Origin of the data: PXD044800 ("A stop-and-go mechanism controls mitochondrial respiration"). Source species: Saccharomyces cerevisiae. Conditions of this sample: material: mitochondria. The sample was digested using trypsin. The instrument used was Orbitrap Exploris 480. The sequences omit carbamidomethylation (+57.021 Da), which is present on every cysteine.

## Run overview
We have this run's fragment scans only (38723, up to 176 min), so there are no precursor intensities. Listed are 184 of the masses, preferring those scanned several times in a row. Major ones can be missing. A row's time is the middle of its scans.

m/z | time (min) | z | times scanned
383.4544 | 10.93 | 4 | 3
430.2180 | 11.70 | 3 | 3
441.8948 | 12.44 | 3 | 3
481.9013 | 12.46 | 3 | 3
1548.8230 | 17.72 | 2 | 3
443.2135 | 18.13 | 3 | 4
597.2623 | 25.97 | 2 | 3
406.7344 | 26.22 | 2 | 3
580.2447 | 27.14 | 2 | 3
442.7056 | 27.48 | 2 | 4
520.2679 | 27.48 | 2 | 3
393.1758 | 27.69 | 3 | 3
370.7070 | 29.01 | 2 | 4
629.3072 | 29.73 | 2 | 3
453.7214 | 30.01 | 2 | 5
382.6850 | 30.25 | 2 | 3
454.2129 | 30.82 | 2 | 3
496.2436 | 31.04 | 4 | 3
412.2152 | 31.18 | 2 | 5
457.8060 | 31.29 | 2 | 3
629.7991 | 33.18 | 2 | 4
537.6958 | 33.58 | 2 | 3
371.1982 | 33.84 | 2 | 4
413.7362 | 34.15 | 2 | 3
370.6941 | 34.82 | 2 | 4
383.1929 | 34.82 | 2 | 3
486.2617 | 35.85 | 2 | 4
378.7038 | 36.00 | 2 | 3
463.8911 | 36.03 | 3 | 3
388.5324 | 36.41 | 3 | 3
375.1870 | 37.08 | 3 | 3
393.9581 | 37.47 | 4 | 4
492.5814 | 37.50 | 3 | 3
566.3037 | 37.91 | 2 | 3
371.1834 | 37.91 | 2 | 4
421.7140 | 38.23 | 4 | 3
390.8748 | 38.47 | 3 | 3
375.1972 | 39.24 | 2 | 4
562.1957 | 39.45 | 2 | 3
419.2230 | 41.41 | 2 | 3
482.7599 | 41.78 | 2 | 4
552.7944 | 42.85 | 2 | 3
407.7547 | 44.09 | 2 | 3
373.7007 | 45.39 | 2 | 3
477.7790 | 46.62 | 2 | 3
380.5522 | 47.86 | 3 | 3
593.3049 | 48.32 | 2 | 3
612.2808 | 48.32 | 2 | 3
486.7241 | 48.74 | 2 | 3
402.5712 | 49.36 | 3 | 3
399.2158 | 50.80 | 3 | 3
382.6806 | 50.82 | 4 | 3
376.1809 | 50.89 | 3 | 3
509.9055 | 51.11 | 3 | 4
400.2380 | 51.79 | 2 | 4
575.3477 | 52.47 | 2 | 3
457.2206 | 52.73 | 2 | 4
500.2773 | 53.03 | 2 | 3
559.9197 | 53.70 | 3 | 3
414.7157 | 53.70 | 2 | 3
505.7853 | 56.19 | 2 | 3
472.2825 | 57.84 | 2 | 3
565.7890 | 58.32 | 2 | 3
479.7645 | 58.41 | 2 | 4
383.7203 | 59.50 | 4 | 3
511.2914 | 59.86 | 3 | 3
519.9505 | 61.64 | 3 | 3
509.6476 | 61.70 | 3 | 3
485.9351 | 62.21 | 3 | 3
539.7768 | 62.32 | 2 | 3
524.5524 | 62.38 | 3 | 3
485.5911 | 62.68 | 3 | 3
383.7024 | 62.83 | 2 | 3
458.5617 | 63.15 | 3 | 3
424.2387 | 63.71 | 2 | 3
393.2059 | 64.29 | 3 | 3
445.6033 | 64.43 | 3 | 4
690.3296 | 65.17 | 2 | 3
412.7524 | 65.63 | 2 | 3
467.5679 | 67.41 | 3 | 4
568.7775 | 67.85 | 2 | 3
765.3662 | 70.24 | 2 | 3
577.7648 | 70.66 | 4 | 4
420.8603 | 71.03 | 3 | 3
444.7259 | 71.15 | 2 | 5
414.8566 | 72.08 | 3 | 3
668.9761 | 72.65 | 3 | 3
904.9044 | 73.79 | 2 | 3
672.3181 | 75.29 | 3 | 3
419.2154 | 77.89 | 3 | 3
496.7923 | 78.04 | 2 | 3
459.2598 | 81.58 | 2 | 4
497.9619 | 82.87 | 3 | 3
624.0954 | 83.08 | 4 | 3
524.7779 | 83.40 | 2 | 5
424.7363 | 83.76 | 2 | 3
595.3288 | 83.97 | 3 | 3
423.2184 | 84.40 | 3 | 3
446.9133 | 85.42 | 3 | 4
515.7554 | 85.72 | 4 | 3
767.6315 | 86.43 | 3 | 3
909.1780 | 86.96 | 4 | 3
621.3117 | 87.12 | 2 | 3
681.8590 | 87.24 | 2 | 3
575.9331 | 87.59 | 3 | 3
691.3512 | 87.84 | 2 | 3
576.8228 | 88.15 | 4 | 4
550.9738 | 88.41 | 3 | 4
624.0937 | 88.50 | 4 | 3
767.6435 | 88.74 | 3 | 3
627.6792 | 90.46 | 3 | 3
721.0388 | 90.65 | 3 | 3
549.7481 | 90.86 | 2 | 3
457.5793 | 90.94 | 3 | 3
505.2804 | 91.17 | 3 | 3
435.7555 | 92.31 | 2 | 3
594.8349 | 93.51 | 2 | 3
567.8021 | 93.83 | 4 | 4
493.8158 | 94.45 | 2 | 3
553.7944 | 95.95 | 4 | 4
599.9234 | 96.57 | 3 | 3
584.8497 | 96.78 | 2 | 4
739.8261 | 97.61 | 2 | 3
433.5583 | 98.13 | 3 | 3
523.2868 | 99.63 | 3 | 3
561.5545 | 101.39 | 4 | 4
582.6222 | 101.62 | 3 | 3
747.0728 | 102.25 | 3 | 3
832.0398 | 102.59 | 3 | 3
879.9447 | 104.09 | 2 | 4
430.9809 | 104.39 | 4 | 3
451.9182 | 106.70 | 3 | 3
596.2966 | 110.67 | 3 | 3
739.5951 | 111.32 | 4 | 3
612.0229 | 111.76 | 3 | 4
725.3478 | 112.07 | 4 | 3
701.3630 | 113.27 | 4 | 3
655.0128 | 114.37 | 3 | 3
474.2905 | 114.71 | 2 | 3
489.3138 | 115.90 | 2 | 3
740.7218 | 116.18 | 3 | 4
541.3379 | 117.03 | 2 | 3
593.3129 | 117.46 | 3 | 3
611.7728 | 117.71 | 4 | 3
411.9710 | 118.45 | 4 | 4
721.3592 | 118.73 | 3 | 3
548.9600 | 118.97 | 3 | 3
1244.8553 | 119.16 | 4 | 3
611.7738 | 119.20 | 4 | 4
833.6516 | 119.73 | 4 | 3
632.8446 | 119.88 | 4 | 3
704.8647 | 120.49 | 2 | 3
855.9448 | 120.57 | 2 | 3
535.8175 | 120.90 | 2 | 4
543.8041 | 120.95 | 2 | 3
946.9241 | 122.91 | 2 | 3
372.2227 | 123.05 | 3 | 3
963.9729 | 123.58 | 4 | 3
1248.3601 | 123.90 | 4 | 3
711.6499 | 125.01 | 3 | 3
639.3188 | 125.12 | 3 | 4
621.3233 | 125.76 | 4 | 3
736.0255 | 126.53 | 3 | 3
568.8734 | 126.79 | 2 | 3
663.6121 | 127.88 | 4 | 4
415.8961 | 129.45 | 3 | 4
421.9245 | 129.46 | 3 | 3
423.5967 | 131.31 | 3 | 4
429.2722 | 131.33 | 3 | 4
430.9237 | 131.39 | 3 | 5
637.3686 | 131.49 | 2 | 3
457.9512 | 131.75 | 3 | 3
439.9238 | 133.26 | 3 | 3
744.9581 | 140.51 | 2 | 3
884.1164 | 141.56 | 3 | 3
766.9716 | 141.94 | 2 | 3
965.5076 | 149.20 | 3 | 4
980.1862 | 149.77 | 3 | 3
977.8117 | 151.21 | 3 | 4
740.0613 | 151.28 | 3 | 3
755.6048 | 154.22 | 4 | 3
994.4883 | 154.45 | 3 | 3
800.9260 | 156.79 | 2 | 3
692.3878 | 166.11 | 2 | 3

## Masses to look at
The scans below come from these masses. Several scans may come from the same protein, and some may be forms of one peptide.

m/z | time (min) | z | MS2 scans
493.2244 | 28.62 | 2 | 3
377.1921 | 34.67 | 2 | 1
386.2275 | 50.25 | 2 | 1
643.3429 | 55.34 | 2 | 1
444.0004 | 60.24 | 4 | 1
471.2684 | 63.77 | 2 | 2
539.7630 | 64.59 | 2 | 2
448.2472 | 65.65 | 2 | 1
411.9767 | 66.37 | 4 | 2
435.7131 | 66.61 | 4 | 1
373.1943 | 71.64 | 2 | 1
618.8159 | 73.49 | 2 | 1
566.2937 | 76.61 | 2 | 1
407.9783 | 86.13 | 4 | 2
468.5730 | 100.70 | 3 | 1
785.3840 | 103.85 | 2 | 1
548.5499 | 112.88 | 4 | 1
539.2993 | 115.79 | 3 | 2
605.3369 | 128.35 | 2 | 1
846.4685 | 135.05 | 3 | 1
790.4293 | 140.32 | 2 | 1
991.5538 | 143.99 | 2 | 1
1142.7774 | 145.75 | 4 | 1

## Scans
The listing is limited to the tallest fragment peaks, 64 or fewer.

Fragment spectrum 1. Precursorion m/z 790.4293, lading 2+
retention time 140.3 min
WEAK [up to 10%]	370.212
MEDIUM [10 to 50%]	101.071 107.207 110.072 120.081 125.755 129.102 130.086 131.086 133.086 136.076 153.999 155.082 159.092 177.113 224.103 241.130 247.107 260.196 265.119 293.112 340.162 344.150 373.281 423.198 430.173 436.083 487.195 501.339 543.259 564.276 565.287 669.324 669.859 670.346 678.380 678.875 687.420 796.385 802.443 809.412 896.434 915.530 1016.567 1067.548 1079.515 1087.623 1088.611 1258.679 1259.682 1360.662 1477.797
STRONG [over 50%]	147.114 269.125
Putative peptide: [Gln->pyro-Glu]-QLPGNATLDWQLIK
Probability correct: 99%
Protein: Inner membrane mitoribosome receptor MBA1, mitochondrial (MBA1, P38300)
Peak assignments: 147.114 [y1], 260.196 [y2], 373.281 [y3], 501.339 [y4], 687.420 [y5], 802.443 [y6], 915.530 [y7], 1016.567 [y8], 1087.623 [y9], 1258.679 [y11], 678.380 [y12^2+], 564.276 [b6], 1079.515 [b10], 129.102 [y1-H2O], 130.086 [y1-NH3], 669.859 [y12-NH3^2+], 269.125 [int(PGN)], 340.162 [int(PGNA)], 430.173 [int(DWQ)], 543.259 [int(LDWQ)], 101.071 [imm. Q], 159.092 [imm. W], 1259.682 [y11 isotope]

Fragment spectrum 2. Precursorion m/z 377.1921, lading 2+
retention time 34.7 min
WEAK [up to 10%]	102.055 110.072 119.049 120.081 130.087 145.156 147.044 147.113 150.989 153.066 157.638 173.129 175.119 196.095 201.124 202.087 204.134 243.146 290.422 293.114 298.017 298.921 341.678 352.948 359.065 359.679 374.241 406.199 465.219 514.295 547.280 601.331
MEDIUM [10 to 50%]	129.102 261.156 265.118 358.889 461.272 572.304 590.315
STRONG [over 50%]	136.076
Putative peptide: YESLGGK
Probability correct: 99%
Protein: Mitochondrial inner membrane i-AAA protease supercomplex subunit YME1 (YME1, P32795)
Peak assignments: 147.113 [y1], 204.134 [y2], 261.156 [y3], 374.241 [y4], 461.272 [y5], 590.315 [y6], 293.114 [b2], 129.102 [y1-H2O], 130.087 [y1-NH3], 243.146 [y3-H2O], 572.304 [y6-H2O], 265.118 [a2], 173.129 [int(SL-CO)], 201.124 [int(SL)], 102.055 [imm. E], 136.076 [imm. Y]

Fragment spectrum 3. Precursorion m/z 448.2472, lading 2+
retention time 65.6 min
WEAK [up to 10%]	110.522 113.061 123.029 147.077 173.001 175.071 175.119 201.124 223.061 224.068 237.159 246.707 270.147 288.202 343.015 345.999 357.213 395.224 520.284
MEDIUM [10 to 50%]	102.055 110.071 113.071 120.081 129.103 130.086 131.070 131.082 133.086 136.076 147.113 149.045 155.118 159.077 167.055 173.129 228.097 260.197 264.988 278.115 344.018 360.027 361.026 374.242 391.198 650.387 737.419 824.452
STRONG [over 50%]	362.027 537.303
Putative peptide: ASSLYNLK
Probability correct: 99%
Protein: Small ribosomal subunit protein mS43 (MRP1, P10662)
Peak assignments: 147.113 [y1], 260.197 [y2], 374.242 [y3], 537.303 [y4], 650.387 [y5], 737.419 [y6], 824.452 [y7], 159.077 [b2], 129.103 [y1-H2O], 130.086 [y1-NH3], 357.213 [y3-NH3], 228.097 [b3-H2O], 131.082 [a2], 391.198 [int(LYN)], 136.076 [imm. Y]

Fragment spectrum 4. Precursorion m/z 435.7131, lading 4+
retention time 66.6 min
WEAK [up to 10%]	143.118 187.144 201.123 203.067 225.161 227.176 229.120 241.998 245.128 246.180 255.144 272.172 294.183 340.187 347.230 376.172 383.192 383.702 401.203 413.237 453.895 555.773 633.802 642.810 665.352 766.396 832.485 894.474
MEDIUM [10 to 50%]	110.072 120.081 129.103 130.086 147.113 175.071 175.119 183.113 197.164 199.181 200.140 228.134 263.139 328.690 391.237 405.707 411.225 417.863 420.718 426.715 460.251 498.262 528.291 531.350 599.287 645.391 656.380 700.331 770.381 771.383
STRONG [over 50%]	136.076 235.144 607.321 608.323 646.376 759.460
Putative peptide: NLIDSSDTQTHHPFK
Probability correct: 99%
Protein: Mitochondrial RNA-splicing protein MRS3 (MRS3, P10566)
Peak assignments: 147.113 [y1], 294.183 [y2], 391.237 [y3], 528.291 [y4], 665.352 [y5], 766.396 [y6], 383.702 [y6^2+], 894.474 [y7], 498.262 [y8^2+], 555.773 [y9^2+], 599.287 [y10^2+], 642.810 [y11^2+], 228.134 [b2], 129.103 [y1-H2O], 130.086 [y1-NH3], 633.802 [y11-H2O^2+], 200.140 [a2], 376.172 [int(THH)], 110.072 [imm. H], 120.081 [imm. F]

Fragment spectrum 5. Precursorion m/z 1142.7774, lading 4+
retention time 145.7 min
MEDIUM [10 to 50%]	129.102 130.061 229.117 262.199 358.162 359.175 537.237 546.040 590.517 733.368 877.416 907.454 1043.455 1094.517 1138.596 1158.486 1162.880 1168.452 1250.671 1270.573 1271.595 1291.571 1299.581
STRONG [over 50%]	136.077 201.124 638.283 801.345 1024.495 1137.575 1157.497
Putative peptide: DIEYDKLFILNTYNAGTPFNFSTSGVM[Oxidation]NELNNQYTNM[Oxidation]EK
Probability correct: 90%
Protein: Small ribosomal subunit protein mS43 (MRP1, P10662)
Peak assignments: 537.237 [y4], 638.283 [y5], 801.345 [y6], 1043.455 [y8], 1157.497 [y9], 1270.573 [y10], 229.117 [b2], 358.162 [b3], 877.416 [b7], 1024.495 [b8], 1137.575 [b9], 1250.671 [b10], 733.368 [b12^2+], 907.454 [b15^2+], 129.102 [y1-H2O], 201.124 [a2], 136.077 [imm. Y]

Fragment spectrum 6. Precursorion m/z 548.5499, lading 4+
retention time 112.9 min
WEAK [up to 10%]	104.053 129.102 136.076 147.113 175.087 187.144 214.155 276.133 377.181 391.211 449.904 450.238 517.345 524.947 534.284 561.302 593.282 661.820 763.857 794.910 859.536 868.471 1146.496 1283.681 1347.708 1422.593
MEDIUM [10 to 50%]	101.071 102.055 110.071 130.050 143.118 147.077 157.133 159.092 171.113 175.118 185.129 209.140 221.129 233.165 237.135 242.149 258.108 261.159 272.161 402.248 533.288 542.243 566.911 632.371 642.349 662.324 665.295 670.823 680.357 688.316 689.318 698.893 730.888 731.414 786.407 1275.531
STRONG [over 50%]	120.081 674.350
Putative peptide: ALGITFQLPEM[Oxidation]DKVDITKR
Probability correct: 99%
Protein: Mitochondrial inner membrane i-AAA protease supercomplex subunit YME1 (YME1, P32795)
Peak assignments: 175.118 [y1], 517.345 [y4], 632.371 [y5], 859.536 [y7], 561.302 [y9^2+], 1347.708 [y11], 674.350 [y11^2+], 449.904 [y11^3+], 794.910 [y13^2+], 868.471 [y14^2+], 185.129 [b2], 242.149 [b3], 731.414 [b7], 730.888 [b13^2+], 642.349 [y11-CH4SO^2+], 786.407 [y13-NH3^2+], 157.133 [a2], 214.155 [a3], 272.161 [int(GIT)], 377.181 [int(TFQ)], 101.071 [imm. Q], 102.055 [imm. E], 104.053 [imm. M], 120.081 [imm. F], 450.238 [y11^3+ isotope]

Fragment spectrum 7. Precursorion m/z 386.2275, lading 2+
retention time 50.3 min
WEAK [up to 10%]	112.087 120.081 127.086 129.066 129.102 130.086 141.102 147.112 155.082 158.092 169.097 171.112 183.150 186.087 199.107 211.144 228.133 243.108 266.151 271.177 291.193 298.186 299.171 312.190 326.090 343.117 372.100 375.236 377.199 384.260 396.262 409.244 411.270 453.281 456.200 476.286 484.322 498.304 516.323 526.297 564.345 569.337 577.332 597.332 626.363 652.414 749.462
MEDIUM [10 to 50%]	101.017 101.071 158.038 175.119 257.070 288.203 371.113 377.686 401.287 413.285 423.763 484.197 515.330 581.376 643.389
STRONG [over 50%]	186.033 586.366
Putative peptide: GAGGIGALR
Probability correct: 98%
Protein: Proline-rich protein LAS17 (LAS17, Q12446)
Peak assignments: 175.119 [y1], 288.203 [y2], 586.366 [y6], 643.389 [y7], 129.066 [b2], 186.087 [b3], 243.108 [b4], 597.332 [b8], 271.177 [y2-NH3], 569.337 [y6-NH3], 626.363 [y7-NH3], 101.071 [a2], 158.092 [a3], 228.133 [int(GGI)], 299.171 [int(AGGI)], 112.087 [imm. R-NH3]

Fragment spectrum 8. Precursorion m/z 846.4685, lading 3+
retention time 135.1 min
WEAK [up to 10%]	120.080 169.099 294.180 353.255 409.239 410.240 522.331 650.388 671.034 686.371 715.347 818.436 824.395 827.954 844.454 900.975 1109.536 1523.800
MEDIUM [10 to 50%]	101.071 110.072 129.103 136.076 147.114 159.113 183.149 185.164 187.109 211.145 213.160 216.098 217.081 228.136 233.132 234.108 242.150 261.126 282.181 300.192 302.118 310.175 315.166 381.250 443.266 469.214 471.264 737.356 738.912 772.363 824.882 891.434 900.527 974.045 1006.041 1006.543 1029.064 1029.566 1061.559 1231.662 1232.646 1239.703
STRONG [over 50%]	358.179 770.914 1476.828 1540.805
Putative peptide: LVSVQPIM[Oxidation]IPGM[Oxidation]PLEHLQLVYK
Probability correct: 98%
Protein: Inner membrane mitoribosome receptor MBA1, mitochondrial (MBA1, P38300)
Peak assignments: 147.114 [y1], 310.175 [y2], 409.239 [y3], 522.331 [y4], 650.388 [y5], 900.527 [y7], 1029.566 [y8], 1239.703 [y10], 1540.805 [y13], 770.914 [y13^2+], 900.975 [y15^2+], 1006.041 [y17^2+], 213.160 [b2], 300.192 [b3], 129.103 [y1-H2O], 1476.828 [y13-CH4SO], 1523.800 [y13-NH3], 738.912 [y13-CH4SO^2+], 818.436 [y14-H2O^2+], 974.045 [y17-CH4SO^2+], 1061.559 [y18-NH3^2+], 282.181 [b3-H2O], 381.250 [b4-H2O], 185.164 [a2], 302.118 [int(PGM[Oxidation])], 315.166 [int(SVQ)], 358.179 [int(PIM[Oxidation])], 471.264 [int(PIM[Oxidation]I)], 101.071 [imm. Q], 110.072 [imm. H], 136.076 [imm. Y], 1006.543 [y17^2+ isotope]

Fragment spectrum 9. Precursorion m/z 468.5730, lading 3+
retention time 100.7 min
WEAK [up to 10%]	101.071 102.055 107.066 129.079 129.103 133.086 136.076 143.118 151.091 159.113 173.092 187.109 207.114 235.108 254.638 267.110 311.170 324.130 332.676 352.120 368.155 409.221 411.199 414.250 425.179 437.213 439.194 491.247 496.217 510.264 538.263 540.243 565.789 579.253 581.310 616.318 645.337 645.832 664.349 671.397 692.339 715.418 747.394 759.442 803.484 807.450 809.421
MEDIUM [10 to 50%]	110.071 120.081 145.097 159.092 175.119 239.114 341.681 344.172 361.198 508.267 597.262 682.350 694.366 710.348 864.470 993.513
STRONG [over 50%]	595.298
Putative peptide: TATHEGIVSFWR
Probability correct: 99%
Protein: ADP,ATP carrier protein 1 (AAC1, P04710)
Peak assignments: 175.119 [y1], 361.198 [y2], 508.267 [y3], 254.638 [y3^2+], 595.298 [y4], 694.366 [y5], 807.450 [y6], 864.470 [y7], 993.513 [y8], 565.789 [y9^2+], 616.318 [y10^2+], 173.092 [b2], 411.199 [b4], 540.243 [b5], 597.262 [b6], 710.348 [b7], 809.421 [b8], 344.172 [y2-NH3], 579.253 [b6-H2O], 692.339 [b7-H2O], 145.097 [a2], 682.350 [a7], 159.113 [int(VS-CO)], 187.109 [int(VS)], 207.114 [int(SF-CO)], 235.108 [int(SF)], 239.114 [int(TH)], 267.110 [int(HE)], 324.130 [int(HEG)], 368.155 [int(THE)], 425.179 [int(THEG)], 437.213 [int(HEGI)], 439.194 [int(ATHE)], 102.055 [imm. E], 110.071 [imm. H], 120.081 [imm. F], 159.092 [imm. W]

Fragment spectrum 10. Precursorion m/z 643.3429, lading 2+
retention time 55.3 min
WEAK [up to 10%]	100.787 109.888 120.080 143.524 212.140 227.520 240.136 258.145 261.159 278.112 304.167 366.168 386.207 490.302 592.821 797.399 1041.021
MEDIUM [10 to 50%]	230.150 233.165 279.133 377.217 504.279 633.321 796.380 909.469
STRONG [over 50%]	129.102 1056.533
Putative peptide: TKFIYETQQK
Probability correct: 99%
Protein: Small ribosomal subunit protein mS43 (MRP1, P10662)
Peak assignments: 504.279 [y4], 633.321 [y5], 796.380 [y6], 909.469 [y7], 1056.533 [y8], 592.821 [y9^2+], 230.150 [b2], 377.217 [b3], 490.302 [b4], 129.102 [y1-H2O], 258.145 [y2-NH3], 386.207 [y3-NH3], 212.140 [b2-H2O], 233.165 [int(FI-CO)], 261.159 [int(FI)], 120.080 [imm. F]

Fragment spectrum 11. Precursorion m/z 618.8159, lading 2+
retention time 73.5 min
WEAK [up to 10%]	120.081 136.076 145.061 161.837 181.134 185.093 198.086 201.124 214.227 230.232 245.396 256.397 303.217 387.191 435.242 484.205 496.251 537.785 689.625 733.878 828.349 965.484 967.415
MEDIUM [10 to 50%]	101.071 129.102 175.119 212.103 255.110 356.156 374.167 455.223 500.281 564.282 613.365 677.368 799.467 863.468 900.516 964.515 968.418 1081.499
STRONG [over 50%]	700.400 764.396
Putative peptide: GSQTVSLEIM[Oxidation]R
Probability correct: 99%
Protein: Mitochondrial RNA-splicing protein MRS3 (MRS3, P10566)
Peak assignments: 175.119 [y1], 435.242 [y3], 564.282 [y4], 677.368 [y5], 764.396 [y6], 863.468 [y7], 964.515 [y8], 145.061 [b2], 374.167 [b4], 500.281 [y4-CH4SO], 613.365 [y5-CH4SO], 700.400 [y6-CH4SO], 799.467 [y7-CH4SO], 900.516 [y8-CH4SO], 537.785 [y9-H2O^2+], 255.110 [b3-H2O], 356.156 [b4-H2O], 455.223 [b5-H2O], 101.071 [imm. Q]

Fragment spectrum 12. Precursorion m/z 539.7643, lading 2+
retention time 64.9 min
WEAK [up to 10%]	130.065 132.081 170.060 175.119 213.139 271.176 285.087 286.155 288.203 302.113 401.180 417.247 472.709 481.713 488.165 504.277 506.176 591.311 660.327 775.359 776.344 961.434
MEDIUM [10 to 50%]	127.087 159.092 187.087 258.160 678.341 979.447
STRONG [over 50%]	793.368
Putative peptide: VWDSIEW[Oxidation]K
Probability correct: 70%
Other candidates: other (30%)
Protein: Small ribosomal subunit protein mS43 (MRP1, P10662), if the peptide is right
Peak assignments: 591.311 [y4], 678.341 [y5], 793.368 [y6], 979.447 [y7], 286.155 [b2], 401.180 [b3], 660.327 [y5-H2O], 775.359 [y6-H2O], 776.344 [y6-NH3], 961.434 [y7-H2O], 481.713 [y7-NH3^2+], 258.160 [a2], 302.113 [int(WD)], 159.092 [imm. W]

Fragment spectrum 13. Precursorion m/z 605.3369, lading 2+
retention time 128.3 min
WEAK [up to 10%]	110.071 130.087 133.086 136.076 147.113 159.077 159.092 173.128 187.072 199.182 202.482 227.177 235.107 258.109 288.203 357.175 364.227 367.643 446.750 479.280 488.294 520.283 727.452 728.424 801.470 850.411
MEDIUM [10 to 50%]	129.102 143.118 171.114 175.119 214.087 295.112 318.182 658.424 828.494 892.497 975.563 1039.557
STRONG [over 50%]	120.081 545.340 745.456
Putative peptide: GLFM[Oxidation]SIGSIIR
Probability correct: 99%
Protein: Protein MGR2 (MGR2, Q02889)
Peak assignments: 175.119 [y1], 288.203 [y2], 545.340 [y5], 658.424 [y6], 745.456 [y7], 892.497 [y8], 446.750 [y8^2+], 1039.557 [y9], 520.283 [y9^2+], 171.114 [b2], 318.182 [b3], 727.452 [y7-H2O], 728.424 [y7-NH3], 364.227 [y7-H2O^2+], 828.494 [y8-CH4SO], 975.563 [y9-CH4SO], 143.118 [a2], 199.182 [int(II-CO)], 227.177 [int(II)], 295.112 [int(FM[Oxidation])], 120.081 [imm. F]

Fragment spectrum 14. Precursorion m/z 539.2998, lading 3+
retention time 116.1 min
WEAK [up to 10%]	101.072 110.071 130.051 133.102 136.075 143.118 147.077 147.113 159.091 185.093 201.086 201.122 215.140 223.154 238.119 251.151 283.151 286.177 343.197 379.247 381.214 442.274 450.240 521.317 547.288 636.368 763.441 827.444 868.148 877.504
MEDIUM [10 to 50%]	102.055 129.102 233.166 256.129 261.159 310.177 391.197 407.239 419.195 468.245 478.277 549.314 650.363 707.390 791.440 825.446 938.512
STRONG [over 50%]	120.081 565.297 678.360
Putative peptide: HLGVAAEIFIPSAYK
Probability correct: 99%
Protein: Inner membrane mitoribosome receptor MBA1, mitochondrial (MBA1, P38300)
Peak assignments: 147.113 [y1], 310.177 [y2], 381.214 [y3], 468.245 [y4], 565.297 [y5], 283.151 [y5^2+], 825.446 [y7], 251.151 [b2], 407.239 [b4], 478.277 [b5], 549.314 [b6], 678.360 [b7], 791.440 [b8], 938.512 [b9], 129.102 [y1-H2O], 147.077 [y2-NH3^2+], 450.240 [y4-H2O], 547.288 [y5-H2O], 223.154 [a2], 379.247 [a4], 521.317 [a6], 650.363 [a7], 763.441 [a8], 185.093 [int(PS)], 201.086 [int(AE)], 233.166 [int(IF-CO)], 238.119 [int(PSA-H2O)], 256.129 [int(PSA)], 261.159 [int(IF)], 419.195 [int(PSAY)], 102.055 [imm. E], 110.071 [imm. H], 120.081 [imm. F], 136.075 [imm. Y]

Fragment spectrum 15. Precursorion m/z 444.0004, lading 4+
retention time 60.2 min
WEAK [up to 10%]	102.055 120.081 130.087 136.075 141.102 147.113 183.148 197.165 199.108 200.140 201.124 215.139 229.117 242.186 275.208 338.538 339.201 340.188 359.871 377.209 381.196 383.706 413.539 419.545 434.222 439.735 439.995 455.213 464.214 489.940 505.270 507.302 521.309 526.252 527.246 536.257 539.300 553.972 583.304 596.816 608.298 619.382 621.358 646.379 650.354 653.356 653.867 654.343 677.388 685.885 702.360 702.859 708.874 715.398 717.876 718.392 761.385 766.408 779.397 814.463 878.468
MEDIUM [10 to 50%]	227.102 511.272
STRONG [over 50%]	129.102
Putative peptide: IKPEIDAKVEEM[Oxidation]VKK
Probability correct: 99%
Protein: ATP synthase subunit d, mitochondrial (ATP7, P30902)
Peak assignments: 147.113 [y1], 275.208 [y2], 521.309 [y4], 650.354 [y5], 779.397 [y6], 878.468 [y7], 439.735 [y7^2+], 539.300 [y9^2+], 359.871 [y9^3+], 596.816 [y10^2+], 653.356 [y11^2+], 717.876 [y12^2+], 766.408 [y13^2+], 511.272 [y13^3+], 383.706 [y13^4+], 553.972 [y14^3+], 242.186 [b2], 129.102 [y1-H2O], 130.087 [y1-NH3], 715.398 [y6-CH4SO], 761.385 [y6-H2O], 381.196 [y6-H2O^2+], 814.463 [y7-CH4SO], 507.302 [y9-CH4SO^2+], 621.358 [y11-CH4SO^2+], 708.874 [y12-H2O^2+], 340.188 [b6-NH3^2+], 455.213 [int(PEID)], 526.252 [int(PEIDA)], 654.343 [int(PEIDAK)], 102.055 [imm. E]

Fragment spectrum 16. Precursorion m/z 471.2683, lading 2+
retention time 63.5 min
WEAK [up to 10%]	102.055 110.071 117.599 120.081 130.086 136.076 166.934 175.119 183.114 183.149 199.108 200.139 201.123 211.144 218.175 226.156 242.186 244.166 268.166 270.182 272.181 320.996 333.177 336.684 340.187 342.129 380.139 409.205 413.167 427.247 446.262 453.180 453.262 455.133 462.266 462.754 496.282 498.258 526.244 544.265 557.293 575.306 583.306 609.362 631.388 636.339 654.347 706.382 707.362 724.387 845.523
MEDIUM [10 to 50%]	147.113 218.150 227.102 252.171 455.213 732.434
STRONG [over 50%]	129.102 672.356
Putative peptide: [Formyl]-IKPEIDAK
Probability correct: 90%
Protein: ATP synthase subunit d, mitochondrial (ATP7, P30902)
Peak assignments: 147.113 [y1], 218.150 [y2], 333.177 [y3], 446.262 [y4], 575.306 [y5], 672.356 [y6], 336.684 [y6^2+], 270.182 [b2], 496.282 [b4], 609.362 [b5], 724.387 [b6], 129.102 [y1-H2O], 130.086 [y1-NH3], 200.139 [y2-H2O], 201.123 [y2-NH3], 557.293 [y5-H2O], 654.347 [y6-H2O], 252.171 [b2-H2O], 706.382 [b6-H2O], 707.362 [b6-NH3], 242.186 [a2], 462.266 [parent-H2O^2+], 462.754 [parent-NH3^2+], 199.108 [int(PE-CO)], 226.156 [int(KP)], 227.102 [int(PE)], 340.187 [int(PEI)], 455.213 [int(PEID)], 102.055 [imm. E]

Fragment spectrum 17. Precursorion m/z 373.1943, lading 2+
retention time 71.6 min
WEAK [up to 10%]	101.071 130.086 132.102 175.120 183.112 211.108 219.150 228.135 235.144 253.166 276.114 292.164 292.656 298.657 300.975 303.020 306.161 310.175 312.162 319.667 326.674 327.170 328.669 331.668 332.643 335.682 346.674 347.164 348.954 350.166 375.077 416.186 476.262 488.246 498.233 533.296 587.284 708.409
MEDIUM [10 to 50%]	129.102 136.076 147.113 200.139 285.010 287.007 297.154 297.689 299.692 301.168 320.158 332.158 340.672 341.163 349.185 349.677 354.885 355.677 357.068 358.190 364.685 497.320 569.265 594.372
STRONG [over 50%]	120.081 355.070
Putative peptide: none found

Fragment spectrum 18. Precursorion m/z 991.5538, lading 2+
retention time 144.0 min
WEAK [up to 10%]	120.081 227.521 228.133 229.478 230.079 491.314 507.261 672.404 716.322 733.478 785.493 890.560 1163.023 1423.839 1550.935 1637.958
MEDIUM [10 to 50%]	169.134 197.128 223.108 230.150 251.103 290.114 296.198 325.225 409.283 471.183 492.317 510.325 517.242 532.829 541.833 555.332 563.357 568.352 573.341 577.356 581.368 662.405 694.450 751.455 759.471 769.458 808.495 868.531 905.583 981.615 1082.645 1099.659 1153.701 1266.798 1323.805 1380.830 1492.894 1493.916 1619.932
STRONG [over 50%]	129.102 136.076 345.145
Putative peptide: FTKPVPVVLTALGGLGSYY
Probability correct: 99%
Protein: TMEM14 protein homolog YJR085C (YJR085C, P47131)
Peak assignments: 345.145 [y2], 716.322 [y7], 573.341 [b5], 769.458 [b7], 868.531 [b8], 981.615 [b9], 491.314 [b9^2+], 1082.645 [b10], 541.833 [b10^2+], 1153.701 [b11], 577.356 [b11^2+], 1266.798 [b12], 1323.805 [b13], 662.405 [b13^2+], 1380.830 [b14], 1493.916 [b15], 1550.935 [b16], 1637.958 [b17], 471.183 [y4-H2O], 555.332 [b5-H2O], 751.455 [b7-H2O], 532.829 [b10-H2O^2+], 568.352 [b11-H2O^2+], 1619.932 [b17-H2O], 169.134 [int(PV-CO)], 197.128 [int(PV)], 223.108 [int(SY-CO)], 228.133 [int(LGG)], 230.150 [int(TK)], 251.103 [int(SY)], 296.198 [int(VPV)], 325.225 [int(KPV)], 409.283 [int(PVVL)], 492.317 [int(PVPVV)], 581.368 [int(PVVLTA)], 120.081 [imm. F], 136.076 [imm. Y]

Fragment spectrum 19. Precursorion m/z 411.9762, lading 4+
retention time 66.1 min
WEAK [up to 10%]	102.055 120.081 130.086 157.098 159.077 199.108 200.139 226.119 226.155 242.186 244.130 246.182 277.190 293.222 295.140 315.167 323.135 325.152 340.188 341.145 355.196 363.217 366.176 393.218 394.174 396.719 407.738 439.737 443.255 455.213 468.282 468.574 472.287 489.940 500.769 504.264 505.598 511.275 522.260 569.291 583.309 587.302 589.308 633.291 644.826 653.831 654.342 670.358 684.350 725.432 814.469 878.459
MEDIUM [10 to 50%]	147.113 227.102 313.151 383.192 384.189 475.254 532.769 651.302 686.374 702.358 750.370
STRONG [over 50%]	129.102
Relative to scan 15, this peptide measures about 128.10 Da lighter. Recurring here: scan 15's b2 and y1. Shifted by that mass, divided by the ion's charge: that scan's y4 to 393.218 (y3 here), y5 to 522.260 (y4 here), y6 to 651.302 (y5 here), y7 to 750.370 (y6 here), y9^2+ to 475.254 (y8^2+ here).
Putative peptide: IKPEIDAKVEEM[Oxidation]VK
Probability correct: 99%
Protein: ATP synthase subunit d, mitochondrial (ATP7, P30902)
Peak assignments: 147.113 [y1], 246.182 [y2], 393.218 [y3], 522.260 [y4], 651.302 [y5], 750.370 [y6], 878.459 [y7], 439.737 [y7^2+], 475.254 [y8^2+], 532.769 [y9^2+], 589.308 [y10^2+], 653.831 [y11^2+], 702.358 [y12^2+], 468.574 [y12^3+], 511.275 [y13^3+], 242.186 [b2], 468.282 [b4], 129.102 [y1-H2O], 130.086 [y1-NH3], 587.302 [y5-CH4SO], 633.291 [y5-H2O], 686.374 [y6-CH4SO], 814.469 [y7-CH4SO], 407.738 [y7-CH4SO^2+], 443.255 [y8-CH4SO^2+], 500.769 [y9-CH4SO^2+], 644.826 [y11-H2O^2+], 670.358 [y12-CH4SO^2+], 340.188 [b6-NH3^2+], 315.167 [int(DAK)], 355.196 [int(KPE)], 455.213 [int(PEID)], 654.342 [int(PEIDAK)], 102.055 [imm. E]

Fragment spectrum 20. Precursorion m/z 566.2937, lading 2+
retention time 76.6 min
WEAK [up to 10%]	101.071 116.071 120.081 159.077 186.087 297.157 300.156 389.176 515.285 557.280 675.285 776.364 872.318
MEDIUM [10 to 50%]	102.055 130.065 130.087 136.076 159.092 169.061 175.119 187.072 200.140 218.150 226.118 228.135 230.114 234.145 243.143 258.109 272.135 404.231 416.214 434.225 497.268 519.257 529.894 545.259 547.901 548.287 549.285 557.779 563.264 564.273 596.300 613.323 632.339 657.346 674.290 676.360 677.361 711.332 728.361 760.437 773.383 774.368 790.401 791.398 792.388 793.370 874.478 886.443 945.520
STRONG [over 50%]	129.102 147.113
Putative peptide: [Formyl]-SAANKLDWAK
Probability correct: 85%
Other candidates: other (15%)
Protein: ATP synthase subunit d, mitochondrial (ATP7, P30902)
Peak assignments: 147.113 [y1], 218.150 [y2], 404.231 [y3], 519.257 [y4], 632.339 [y5], 760.437 [y6], 874.478 [y7], 945.520 [y8], 187.072 [b2], 258.109 [b3], 728.361 [b7], 129.102 [y1-H2O], 130.087 [y1-NH3], 200.140 [y2-H2O], 169.061 [b2-H2O], 596.300 [b6-NH3], 711.332 [b7-NH3], 159.077 [a2], 230.114 [a3], 557.779 [parent-NH3^2+], 186.087 [int(AN)], 159.092 [imm. W]

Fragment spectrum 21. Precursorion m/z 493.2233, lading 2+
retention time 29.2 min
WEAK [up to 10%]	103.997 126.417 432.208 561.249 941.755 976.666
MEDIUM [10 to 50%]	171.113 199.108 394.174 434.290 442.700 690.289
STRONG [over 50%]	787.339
Putative peptide: TPPEECPR
Probability correct: 99%
Protein: Small ribosomal subunit protein mS43 (MRP1, P10662)
Peak assignments: 432.208 [y3], 561.249 [y4], 690.289 [y5], 787.339 [y6], 394.174 [y6^2+], 442.700 [y7^2+], 199.108 [b2], 171.113 [a2]

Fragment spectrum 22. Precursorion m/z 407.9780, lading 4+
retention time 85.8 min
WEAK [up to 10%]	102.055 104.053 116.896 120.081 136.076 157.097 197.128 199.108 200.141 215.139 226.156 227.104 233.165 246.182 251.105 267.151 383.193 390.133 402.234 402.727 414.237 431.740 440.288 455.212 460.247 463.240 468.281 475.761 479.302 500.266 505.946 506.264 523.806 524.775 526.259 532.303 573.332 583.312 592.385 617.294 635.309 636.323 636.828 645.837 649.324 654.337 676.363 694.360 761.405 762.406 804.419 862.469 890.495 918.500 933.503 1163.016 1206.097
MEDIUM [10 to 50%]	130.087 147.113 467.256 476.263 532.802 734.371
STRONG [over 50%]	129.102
Compared with scan 19, the neutral mass is about 15.99 Da lighter. Recurring here: that scan's b4, y1 and y2. Moved by the same mass, divided by the ion's charge: that scan's y4 to 506.264, y5 to 635.309, y6 to 734.371, y7 to 862.469, y7^2+ to 431.740.
Putative peptide: IKPEIDAKVEEMVK
Probability correct: 99%
Protein: ATP synthase subunit d, mitochondrial (ATP7, P30902)
Peak assignments: 147.113 [y1], 246.182 [y2], 506.264 [y4], 635.309 [y5], 734.371 [y6], 862.469 [y7], 431.740 [y7^2+], 933.503 [y8], 467.256 [y8^2+], 524.775 [y9^2+], 645.837 [y11^2+], 694.360 [y12^2+], 463.240 [y12^3+], 505.946 [y13^3+], 468.281 [b4], 129.102 [y1-H2O], 130.087 [y1-NH3], 617.294 [y5-H2O], 636.828 [y11-H2O^2+], 440.288 [a4], 390.133 [int(EEM)], 414.237 [int(DAKV)], 455.212 [int(PEID)], 102.055 [imm. E], 104.053 [imm. M]

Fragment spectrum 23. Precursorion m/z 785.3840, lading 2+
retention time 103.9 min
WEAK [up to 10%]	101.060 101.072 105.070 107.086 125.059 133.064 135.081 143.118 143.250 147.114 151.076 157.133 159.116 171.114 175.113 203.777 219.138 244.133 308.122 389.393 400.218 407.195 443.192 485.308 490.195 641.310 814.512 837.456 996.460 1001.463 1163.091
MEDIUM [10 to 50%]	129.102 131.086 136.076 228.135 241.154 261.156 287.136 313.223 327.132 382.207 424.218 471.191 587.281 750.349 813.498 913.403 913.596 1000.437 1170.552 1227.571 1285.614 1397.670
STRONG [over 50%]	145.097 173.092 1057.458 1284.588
Putative peptide: TALGGLGSYYYYNK
Probability correct: 99%
Protein: TMEM14 protein homolog YJR085C (YJR085C, P47131)
Peak assignments: 147.114 [y1], 261.156 [y2], 424.218 [y3], 587.281 [y4], 750.349 [y5], 913.403 [y6], 1000.437 [y7], 1057.458 [y8], 1170.552 [y9], 1227.571 [y10], 1284.588 [y11], 1397.670 [y12], 173.092 [b2], 400.218 [b5], 129.102 [y1-H2O], 244.133 [y2-NH3], 407.195 [y3-NH3], 382.207 [b5-H2O], 145.097 [a2], 143.118 [int(LG-CO)], 171.114 [int(LG)], 228.135 [int(LGG)], 308.122 [int(GSY)], 327.132 [int(YY)], 490.195 [int(YYY)], 136.076 [imm. Y]

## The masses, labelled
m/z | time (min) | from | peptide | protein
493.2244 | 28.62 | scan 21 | TPPEECPR | MRP1
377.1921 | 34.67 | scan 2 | YESLGGK | YME1
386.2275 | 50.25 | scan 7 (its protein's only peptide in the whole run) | GAGGIGALR | LAS17 (rests on one peptide)
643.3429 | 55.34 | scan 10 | TKFIYETQQK | MRP1
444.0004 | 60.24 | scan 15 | IKPEIDAKVEEM[Oxidation]VKK | ATP7
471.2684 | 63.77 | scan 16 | [Formyl]-IKPEIDAK | ATP7
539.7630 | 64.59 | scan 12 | VWDSIEW[Oxidation]K (uncertain) | MRP1, if the peptide is right
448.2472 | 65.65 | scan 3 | ASSLYNLK | MRP1
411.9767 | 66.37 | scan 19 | IKPEIDAKVEEM[Oxidation]VK | ATP7
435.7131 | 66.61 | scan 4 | NLIDSSDTQTHHPFK | MRS3
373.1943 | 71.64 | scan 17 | not assigned | -
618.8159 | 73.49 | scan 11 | GSQTVSLEIM[Oxidation]R | MRS3
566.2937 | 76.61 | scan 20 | [Formyl]-SAANKLDWAK | ATP7
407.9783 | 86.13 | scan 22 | IKPEIDAKVEEMVK | ATP7
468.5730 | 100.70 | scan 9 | TATHEGIVSFWR | AAC1
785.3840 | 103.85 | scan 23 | TALGGLGSYYYYNK | YJR085C
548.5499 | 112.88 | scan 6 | ALGITFQLPEM[Oxidation]DKVDITKR | YME1
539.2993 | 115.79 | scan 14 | HLGVAAEIFIPSAYK | MBA1
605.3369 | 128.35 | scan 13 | GLFM[Oxidation]SIGSIIR | MGR2
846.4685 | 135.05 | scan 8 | LVSVQPIM[Oxidation]IPGM[Oxidation]PLEHLQLVYK | MBA1
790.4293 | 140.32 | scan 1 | [Gln->pyro-Glu]-QLPGNATLDWQLIK | MBA1
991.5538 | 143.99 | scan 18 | FTKPVPVVLTALGGLGSYY | YJR085C
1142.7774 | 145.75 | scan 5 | DIEYDKLFILNTYNAGTPFNFSTSGVM[Oxidation]NELNNQYTNM[Oxidation]EK | MRP1

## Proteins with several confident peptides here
- Scans 1, 8 and 14: 3 peptides of Inner membrane mitoribosome receptor MBA1, mitochondrial (MBA1, P38300). These scans cover residues 55-69, 156-169 and 176-197 of its 278 residues.
- Scans 2 and 6: 2 peptides of Mitochondrial inner membrane i-AAA protease supercomplex subunit YME1 (YME1, P32795). These scans cover residues 306-312 and 568-586 of its 747 residues.
- Scans 3, 5, 10 and 21: 4 peptides of Small ribosomal subunit protein mS43 (MRP1, P10662). These scans cover residues 84-91, 103-110, 190-228 and 249-258 of its 321 residues. Scan 12 may belong here too.
- Scans 4 and 11: 2 peptides of Mitochondrial RNA-splicing protein MRS3 (MRS3, P10566). These scans cover residues 118-132 and 251-261 of its 314 residues.
- Scans 15, 16, 19, 20 and 22: 4 peptides of ATP synthase subunit d, mitochondrial (ATP7, P30902). These scans cover residues 6-15 and 142-156 of its 174 residues.
- Scans 18 and 23: 2 peptides of TMEM14 protein homolog YJR085C (YJR085C, P47131). These scans cover residues 77-99 of its 105 residues.